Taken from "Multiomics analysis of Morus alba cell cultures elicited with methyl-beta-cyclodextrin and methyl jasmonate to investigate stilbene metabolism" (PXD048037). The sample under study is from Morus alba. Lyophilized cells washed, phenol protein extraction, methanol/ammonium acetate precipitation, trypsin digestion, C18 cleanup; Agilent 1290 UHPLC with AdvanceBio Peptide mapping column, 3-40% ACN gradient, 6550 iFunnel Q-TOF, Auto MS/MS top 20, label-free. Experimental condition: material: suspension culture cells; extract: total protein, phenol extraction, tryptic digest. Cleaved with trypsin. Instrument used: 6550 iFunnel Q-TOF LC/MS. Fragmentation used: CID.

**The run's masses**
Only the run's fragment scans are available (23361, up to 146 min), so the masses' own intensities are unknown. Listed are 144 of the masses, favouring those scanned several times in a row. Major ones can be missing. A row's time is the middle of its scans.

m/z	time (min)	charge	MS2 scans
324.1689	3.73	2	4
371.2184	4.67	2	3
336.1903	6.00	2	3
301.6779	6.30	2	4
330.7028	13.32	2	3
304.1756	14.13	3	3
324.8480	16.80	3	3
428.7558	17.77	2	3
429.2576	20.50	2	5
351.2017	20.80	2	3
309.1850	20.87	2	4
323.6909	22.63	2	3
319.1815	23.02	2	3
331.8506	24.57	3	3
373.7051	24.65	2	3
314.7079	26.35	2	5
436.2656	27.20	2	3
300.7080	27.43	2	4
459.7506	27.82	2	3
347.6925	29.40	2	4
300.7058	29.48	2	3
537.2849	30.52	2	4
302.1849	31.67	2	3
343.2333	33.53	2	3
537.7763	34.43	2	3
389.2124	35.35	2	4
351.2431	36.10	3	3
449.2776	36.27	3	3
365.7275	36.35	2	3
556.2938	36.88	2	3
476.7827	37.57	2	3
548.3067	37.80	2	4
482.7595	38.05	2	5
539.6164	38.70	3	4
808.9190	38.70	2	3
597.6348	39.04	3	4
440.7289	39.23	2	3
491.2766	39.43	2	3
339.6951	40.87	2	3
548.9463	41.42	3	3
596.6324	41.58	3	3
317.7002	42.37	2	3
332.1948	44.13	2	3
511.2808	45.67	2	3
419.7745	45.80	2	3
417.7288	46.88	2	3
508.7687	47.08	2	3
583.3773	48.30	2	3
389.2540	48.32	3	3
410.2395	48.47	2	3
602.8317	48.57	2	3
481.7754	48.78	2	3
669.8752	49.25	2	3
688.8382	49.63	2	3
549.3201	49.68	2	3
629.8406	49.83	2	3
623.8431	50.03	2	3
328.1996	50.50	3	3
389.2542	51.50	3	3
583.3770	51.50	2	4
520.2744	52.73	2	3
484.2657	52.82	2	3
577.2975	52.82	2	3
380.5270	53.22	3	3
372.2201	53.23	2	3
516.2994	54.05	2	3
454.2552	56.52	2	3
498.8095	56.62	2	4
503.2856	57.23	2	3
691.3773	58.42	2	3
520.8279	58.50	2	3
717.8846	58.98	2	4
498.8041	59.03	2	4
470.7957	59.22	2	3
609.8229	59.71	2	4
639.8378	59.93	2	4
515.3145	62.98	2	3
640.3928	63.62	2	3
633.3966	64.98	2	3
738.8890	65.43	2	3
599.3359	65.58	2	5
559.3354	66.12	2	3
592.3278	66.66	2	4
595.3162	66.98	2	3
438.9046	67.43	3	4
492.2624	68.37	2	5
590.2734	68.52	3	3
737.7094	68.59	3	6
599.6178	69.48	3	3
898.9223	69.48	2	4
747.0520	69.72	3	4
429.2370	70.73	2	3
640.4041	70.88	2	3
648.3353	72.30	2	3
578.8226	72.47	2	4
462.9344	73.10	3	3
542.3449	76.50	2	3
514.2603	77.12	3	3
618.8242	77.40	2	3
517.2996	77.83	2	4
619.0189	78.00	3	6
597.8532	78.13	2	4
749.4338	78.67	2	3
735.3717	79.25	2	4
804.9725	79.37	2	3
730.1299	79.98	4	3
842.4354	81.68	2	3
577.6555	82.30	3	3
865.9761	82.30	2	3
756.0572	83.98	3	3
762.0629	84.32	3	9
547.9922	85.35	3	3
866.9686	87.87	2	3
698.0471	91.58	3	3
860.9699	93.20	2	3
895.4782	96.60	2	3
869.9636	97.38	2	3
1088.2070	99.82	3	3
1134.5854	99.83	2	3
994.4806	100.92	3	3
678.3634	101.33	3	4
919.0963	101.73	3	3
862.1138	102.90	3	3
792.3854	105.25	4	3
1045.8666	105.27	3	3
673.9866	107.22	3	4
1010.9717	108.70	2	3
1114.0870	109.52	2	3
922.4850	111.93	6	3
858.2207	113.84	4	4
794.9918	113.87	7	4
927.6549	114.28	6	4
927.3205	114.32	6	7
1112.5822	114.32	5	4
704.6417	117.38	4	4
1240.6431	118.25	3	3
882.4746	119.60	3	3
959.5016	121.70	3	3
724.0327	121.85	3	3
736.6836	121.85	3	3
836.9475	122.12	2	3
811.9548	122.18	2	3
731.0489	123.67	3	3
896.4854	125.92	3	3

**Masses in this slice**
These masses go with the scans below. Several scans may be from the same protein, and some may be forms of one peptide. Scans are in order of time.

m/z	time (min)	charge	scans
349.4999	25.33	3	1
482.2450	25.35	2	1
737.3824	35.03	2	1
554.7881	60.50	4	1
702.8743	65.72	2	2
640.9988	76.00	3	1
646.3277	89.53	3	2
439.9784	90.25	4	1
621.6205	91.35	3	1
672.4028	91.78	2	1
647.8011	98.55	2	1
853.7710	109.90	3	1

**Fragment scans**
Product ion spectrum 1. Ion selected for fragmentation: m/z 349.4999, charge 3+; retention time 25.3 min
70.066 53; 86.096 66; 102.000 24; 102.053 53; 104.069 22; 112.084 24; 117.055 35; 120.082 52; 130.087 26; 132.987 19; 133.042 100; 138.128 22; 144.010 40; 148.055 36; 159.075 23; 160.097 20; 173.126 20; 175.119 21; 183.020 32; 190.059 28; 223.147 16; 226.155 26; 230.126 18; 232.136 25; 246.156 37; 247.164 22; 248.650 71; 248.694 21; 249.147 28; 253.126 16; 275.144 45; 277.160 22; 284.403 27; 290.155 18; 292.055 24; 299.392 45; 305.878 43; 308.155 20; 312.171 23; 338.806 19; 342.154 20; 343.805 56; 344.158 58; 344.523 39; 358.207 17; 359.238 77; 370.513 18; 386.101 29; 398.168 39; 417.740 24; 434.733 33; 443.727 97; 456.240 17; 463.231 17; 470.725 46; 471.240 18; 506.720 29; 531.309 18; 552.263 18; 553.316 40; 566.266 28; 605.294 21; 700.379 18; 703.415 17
Top hit: C(cam)GEFGHLAR, 99%
Interpreted peaks: 133.042 = a(1) | 443.727 = y(8) 2+ | 359.238 = y(3) | 248.650 = y(4) 2+ | 86.096 = immonium L/I | 102.053 = immonium E | 120.082 = immonium F | 553.316 = y(5) | 246.156 = y(2) | 434.733 = y(8)-H2O 2+ | 277.160 = y(5) 2+ | 175.119 = y(1) | 342.154 = FGH internal | 700.379 = y(6)

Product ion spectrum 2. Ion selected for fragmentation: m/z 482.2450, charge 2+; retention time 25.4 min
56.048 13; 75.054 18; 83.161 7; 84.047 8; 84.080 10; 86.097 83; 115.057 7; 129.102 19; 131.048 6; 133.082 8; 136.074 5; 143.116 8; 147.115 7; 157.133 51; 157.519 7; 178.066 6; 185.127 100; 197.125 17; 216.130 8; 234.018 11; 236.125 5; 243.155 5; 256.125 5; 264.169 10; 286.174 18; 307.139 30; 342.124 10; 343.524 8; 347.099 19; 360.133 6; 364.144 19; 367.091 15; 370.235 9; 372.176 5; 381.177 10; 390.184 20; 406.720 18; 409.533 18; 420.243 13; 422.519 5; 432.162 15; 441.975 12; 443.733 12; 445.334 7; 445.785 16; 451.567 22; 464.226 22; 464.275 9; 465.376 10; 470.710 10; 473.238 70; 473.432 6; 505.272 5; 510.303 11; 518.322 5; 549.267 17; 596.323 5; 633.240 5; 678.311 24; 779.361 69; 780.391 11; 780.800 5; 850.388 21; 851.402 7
Top hit: LATEELC(cam)K, 99%
Interpreted peaks: 185.127 = b(2) | 86.097 = immonium L/I | 473.238 = precursor-H2O 2+ | 779.361 = y(6) | 157.133 = a(2) | 307.139 = y(2) | 678.311 = y(5) | 850.388 = y(7) | 390.184 = y(6) 2+ | 129.102 = y(1)-H2O | 286.174 = b(3) | 549.267 = y(4) | 381.177 = y(6)-H2O 2+ | 84.080 = immonium K-NH3 | 147.115 = y(1) | 372.176 = EEL internal

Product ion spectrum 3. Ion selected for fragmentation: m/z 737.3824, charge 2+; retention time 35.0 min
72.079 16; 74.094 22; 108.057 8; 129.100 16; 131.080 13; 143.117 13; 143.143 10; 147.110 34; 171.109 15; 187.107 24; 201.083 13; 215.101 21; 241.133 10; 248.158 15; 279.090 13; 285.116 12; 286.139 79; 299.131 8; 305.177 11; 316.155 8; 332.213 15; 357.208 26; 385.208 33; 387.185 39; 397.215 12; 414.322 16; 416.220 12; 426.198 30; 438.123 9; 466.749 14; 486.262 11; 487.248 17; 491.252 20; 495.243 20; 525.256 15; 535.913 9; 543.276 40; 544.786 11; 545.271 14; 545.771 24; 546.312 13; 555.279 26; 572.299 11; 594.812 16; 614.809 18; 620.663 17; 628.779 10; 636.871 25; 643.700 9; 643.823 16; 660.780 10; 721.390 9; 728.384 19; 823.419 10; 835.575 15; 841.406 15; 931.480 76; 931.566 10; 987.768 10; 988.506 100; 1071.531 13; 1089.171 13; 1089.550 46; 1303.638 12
Top hit: AVDVTGPGGSSLQGTK, 99%
Interpreted peaks: 988.506 = y(11) | 286.139 = b(3) | 931.480 = y(10) | 1089.550 = y(12) | 543.276 = b(6) | 385.208 = b(4) | 187.107 = VD-CO internal | 215.101 = VD internal | 728.384 = precursor-H2O 2+ | 129.100 = y(1)-H2O | 594.812 = y(13) 2+ | 643.823 = y(14)-NH3 2+ | 72.079 = immonium V | 248.158 = y(2) | 525.256 = b(6)-H2O | 841.406 = b(10) | 545.271 = y(12) 2+ | 1071.531 = y(12)-H2O | 143.117 = a(2) | 416.220 = y(4)-NH3 | 1303.638 = y(14) | 305.177 = y(3) | 486.262 = b(5)

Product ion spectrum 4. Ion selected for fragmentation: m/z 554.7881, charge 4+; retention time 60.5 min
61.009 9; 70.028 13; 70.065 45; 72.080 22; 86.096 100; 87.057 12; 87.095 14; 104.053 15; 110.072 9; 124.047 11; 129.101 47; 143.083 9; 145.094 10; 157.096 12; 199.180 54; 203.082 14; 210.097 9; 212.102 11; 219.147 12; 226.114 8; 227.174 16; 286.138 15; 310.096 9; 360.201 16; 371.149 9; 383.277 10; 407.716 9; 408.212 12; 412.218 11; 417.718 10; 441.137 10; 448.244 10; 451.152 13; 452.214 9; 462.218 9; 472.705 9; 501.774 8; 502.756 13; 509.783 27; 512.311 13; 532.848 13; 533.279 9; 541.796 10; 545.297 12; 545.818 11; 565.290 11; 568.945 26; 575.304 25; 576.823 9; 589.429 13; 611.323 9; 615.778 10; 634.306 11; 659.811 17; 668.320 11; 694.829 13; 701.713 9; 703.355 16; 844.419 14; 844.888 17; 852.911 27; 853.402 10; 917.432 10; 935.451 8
Top hit: IIGVEPSDANAMALSLHHGQR, 90%
Interpreted peaks: 86.096 = immonium L/I | 199.180 = a(2) | 129.101 = GV-CO internal | 70.065 = immonium P | 852.911 = y(16) 2+ | 509.783 = y(9) 2+ | 568.945 = y(16) 3+ | 575.304 = y(10) 2+ | 72.080 = immonium V | 360.201 = y(3) | 227.174 = b(2) | 703.355 = y(13) 2+ | 286.138 = GVE internal | 104.053 = immonium M | 203.082 = AM internal | 512.311 = b(5) | 157.096 = GV internal | 634.306 = y(5) | 417.718 = y(7) 2+ | 917.432 = y(17) 2+ | 110.072 = immonium H

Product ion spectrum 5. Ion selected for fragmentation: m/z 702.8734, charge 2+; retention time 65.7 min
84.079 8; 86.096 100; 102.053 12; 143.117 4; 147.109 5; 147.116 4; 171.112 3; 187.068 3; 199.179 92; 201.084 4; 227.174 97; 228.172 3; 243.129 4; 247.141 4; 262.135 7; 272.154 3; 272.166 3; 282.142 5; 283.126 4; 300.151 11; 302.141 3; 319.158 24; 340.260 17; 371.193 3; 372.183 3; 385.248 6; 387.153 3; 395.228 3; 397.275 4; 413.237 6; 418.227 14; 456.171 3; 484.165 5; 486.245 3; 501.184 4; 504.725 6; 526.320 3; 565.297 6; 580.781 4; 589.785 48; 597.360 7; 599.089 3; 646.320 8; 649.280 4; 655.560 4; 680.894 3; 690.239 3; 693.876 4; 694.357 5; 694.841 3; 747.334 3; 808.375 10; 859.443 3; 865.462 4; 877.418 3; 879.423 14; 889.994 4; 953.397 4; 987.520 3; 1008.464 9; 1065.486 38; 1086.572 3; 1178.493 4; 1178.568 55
Top hit: unidentified

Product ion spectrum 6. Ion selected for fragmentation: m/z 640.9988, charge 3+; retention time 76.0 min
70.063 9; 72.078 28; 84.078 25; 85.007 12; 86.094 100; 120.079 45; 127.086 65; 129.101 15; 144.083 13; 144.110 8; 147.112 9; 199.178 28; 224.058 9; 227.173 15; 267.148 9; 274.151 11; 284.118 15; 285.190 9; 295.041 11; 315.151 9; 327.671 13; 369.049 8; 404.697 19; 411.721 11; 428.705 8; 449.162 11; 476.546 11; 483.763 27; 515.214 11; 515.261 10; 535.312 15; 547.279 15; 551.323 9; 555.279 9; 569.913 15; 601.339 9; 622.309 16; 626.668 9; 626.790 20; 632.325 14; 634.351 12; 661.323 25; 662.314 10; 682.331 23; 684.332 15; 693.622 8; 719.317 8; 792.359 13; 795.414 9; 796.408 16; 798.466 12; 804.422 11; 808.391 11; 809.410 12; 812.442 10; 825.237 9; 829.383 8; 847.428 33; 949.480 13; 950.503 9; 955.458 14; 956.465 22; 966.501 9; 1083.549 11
Top hit: SNHPFVIK(carb)FFNSQNAK, 40%; alternatively something else, 60%
Interpreted peaks: 86.094 = immonium L/I | 120.079 = immonium F | 72.078 = immonium V | 483.763 = b(8) 2+ | 661.323 = y(6) | 682.331 = b(6) | 404.697 = y(7) 2+ | 622.309 = b(10)-NH3 2+ | 547.279 = y(5) | 129.101 = y(1)-H2O | 955.458 = y(8) | 949.480 = b(8)-NH3 | 808.391 = y(7) | 70.063 = immonium P | 147.112 = y(1) | 555.279 = y(9)-NH3 2+ | 795.414 = b(7) | 966.501 = b(8)

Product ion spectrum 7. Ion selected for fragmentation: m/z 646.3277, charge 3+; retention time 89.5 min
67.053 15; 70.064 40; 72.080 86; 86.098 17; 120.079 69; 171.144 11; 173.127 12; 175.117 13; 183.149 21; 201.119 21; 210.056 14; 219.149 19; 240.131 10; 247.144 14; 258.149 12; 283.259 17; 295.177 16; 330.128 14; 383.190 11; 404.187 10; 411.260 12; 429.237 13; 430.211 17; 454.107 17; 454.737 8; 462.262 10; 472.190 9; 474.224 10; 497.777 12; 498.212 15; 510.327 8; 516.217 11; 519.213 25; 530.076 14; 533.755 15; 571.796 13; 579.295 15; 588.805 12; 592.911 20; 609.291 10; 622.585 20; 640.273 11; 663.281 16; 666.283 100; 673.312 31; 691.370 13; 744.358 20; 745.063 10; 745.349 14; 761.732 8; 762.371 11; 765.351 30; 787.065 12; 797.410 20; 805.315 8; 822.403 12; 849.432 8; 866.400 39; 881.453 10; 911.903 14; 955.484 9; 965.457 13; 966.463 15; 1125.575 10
Top hit: FVED(me)ASVPIVTVFDNDR, 50%; alternatively FVE(me)DASVPIVTVFDNDR, 35%; alternatively something else, 15%
Too few site-determining ions to place the modification firmly.
Interpreted peaks for the first candidate: 666.283 = y(5) | 72.080 = immonium V | 120.079 = immonium F | 70.064 = immonium P | 866.400 = y(7) | 765.351 = y(6) | 519.213 = y(4) | 744.358 = b(7)-H2O | 219.149 = a(2) | 86.098 = immonium L/I | 966.463 = y(8) 13C | 579.295 = y(10)-H2O 2+ | 330.128 = ED(me)A internal | 247.144 = b(2) | 965.457 = y(8) | 175.117 = y(1) | 411.260 = PIVT internal | 762.371 = b(7) | 474.224 = y(8)-H2O 2+ | 404.187 = y(3) | 510.327 = PIVTV internal

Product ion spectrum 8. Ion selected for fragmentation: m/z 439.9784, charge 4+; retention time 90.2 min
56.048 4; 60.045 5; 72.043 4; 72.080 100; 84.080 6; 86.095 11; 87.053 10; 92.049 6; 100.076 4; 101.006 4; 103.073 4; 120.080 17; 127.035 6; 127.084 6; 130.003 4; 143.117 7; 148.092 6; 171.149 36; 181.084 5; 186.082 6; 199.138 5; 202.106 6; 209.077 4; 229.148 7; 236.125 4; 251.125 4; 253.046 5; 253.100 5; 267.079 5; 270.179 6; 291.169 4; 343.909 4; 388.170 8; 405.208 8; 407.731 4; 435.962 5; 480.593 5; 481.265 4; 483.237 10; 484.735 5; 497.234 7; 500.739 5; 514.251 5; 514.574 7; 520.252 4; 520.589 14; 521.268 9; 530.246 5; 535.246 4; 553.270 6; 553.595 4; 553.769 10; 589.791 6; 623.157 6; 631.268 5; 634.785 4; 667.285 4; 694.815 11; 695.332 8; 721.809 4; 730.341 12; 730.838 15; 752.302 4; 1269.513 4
Top hit: no confident match

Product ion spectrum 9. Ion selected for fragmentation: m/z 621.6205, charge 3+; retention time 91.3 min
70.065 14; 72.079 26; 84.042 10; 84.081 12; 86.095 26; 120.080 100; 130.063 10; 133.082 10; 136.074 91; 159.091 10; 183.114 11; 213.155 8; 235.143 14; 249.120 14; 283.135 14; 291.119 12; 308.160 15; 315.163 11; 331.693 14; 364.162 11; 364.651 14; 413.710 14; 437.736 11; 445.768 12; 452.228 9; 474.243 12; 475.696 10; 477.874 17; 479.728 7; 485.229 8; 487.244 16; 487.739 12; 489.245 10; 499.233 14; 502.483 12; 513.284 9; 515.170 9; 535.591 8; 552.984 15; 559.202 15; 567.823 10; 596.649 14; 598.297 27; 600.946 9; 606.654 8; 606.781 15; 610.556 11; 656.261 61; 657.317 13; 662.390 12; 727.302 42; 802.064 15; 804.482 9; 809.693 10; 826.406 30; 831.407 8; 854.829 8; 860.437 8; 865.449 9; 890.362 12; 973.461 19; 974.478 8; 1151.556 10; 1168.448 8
Top hit: HDFVVVEFYAPWC(cam)GH, 99%
Interpreted peaks: 120.080 = immonium F | 136.074 = immonium Y | 656.261 = y(5) | 727.302 = y(6) | 826.406 = b(7) | 598.297 = b(5) | 72.079 = immonium V | 973.461 = b(8) | 487.244 = b(8) 2+ | 559.202 = y(4) | 499.233 = b(4) | 413.710 = b(7) 2+ | 70.065 = immonium P | 890.362 = y(7) | 159.091 = immonium W

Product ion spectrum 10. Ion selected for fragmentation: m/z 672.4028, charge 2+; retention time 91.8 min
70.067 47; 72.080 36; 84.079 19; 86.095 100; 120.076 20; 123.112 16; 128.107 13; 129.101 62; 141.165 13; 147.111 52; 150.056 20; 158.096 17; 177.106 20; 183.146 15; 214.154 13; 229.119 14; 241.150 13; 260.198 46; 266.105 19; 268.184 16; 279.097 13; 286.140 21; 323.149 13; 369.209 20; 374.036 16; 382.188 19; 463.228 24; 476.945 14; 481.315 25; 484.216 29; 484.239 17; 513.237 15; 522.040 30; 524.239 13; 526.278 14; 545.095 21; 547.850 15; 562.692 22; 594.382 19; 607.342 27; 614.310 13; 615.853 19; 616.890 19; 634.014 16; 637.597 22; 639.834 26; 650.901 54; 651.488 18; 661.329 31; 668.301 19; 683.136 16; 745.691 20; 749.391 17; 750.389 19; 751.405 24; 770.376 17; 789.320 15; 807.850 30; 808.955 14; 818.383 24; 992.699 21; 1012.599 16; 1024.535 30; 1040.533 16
Top hit: unassigned

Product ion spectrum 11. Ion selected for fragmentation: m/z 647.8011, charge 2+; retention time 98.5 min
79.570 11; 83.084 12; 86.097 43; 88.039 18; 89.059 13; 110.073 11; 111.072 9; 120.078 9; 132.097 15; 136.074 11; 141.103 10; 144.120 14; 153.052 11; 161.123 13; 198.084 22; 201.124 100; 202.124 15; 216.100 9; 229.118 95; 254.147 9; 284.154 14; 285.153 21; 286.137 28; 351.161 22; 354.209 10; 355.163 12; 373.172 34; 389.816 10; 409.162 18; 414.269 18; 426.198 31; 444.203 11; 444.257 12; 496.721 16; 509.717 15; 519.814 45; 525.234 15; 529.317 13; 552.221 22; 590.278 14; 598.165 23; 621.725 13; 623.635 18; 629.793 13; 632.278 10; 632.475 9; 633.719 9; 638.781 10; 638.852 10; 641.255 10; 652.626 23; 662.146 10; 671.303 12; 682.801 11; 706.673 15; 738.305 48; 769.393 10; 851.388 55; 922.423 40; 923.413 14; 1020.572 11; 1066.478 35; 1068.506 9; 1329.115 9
Top hit: DLGSALWDMMR, 99%
Interpreted peaks: 201.124 = a(2) | 229.118 = b(2) | 851.388 = y(6) | 738.305 = y(5) | 86.097 = immonium L/I | 922.423 = y(7) | 1066.478 = y(9) | 373.172 = b(4) | 426.198 = y(6) 2+ | 286.137 = b(3) | 552.221 = y(4) | 88.039 = a(1) | 496.721 = y(8)-NH3 2+ | 525.234 = y(9)-NH3 2+ | 590.278 = y(10) 2+ | 355.163 = b(4)-H2O | 444.203 = b(5) | 216.100 = GSA internal

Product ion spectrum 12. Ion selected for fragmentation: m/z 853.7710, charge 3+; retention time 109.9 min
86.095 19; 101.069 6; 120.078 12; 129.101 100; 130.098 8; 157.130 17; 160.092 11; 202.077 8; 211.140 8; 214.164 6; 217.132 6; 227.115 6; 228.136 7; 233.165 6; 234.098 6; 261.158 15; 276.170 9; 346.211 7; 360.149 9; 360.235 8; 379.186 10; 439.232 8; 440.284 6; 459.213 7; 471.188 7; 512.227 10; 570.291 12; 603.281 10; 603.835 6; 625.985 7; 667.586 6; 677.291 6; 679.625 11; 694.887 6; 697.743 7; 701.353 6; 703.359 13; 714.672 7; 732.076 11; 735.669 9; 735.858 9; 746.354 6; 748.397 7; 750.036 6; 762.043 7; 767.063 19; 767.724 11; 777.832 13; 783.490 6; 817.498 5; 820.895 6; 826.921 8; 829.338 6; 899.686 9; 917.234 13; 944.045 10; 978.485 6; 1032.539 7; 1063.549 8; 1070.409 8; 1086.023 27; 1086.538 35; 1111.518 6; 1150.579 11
Top hit: LFKPFDELVVDFKDFDVAASEK, 90%
Interpreted peaks: 129.101 = y(1)-H2O | 1086.023 = y(19) 2+ | 86.095 = immonium L/I | 261.158 = b(2) | 120.078 = immonium F | 735.858 = y(13) 2+ | 1063.549 = b(18) 2+ | 748.397 = b(6) | 233.165 = a(2) | 978.485 = b(16) 2+

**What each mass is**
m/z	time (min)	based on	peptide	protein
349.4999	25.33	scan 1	C(cam)GEFGHLAR	Glycine-rich protein 2 (W9SMZ6)
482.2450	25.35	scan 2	LATEELC(cam)K	Mediator of RNA polymerase II transcription subunit 14 (W9RI64)
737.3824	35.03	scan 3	AVDVTGPGGSSLQGTK	Glycine-rich protein 2 (W9SMZ6)
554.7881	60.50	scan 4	IIGVEPSDANAMALSLHHGQR	Threonine dehydratase (W9RGL2)
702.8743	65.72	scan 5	unassigned	-
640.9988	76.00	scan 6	SNHPFVIK(carb)FFNSQNAK (only a guess)	Protein disulfide-isomerase (W9R743), if the peptide is right
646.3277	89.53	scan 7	FVED(me)ASVPIVTVFDNDR (site uncertain)	Protein disulfide-isomerase (W9R743)
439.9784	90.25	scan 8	unassigned	-
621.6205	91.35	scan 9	HDFVVVEFYAPWC(cam)GH	Protein disulfide-isomerase (W9R743)
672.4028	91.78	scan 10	unassigned	-
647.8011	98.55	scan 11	DLGSALWDMMR	Late embryogenesis abundant protein Lea14-A (W9RF40)
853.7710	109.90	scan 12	LFKPFDELVVDFKDFDVAASEK	Protein disulfide-isomerase (W9R743)

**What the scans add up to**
- Scans 1 and 3: 2 peptides of Glycine-rich protein 2 (L484_026671, W9SMZ6, Morus notabilis). These scans cover residues 66-81 and 192-200 of its 258 residues.
- Scans 7, 9 and 12: 3 peptides of Protein disulfide-isomerase (L484_013361, W9R743, Morus notabilis). These scans cover residues 46-60 and 214-252 of its 502 residues. Scan 6 may belong here too.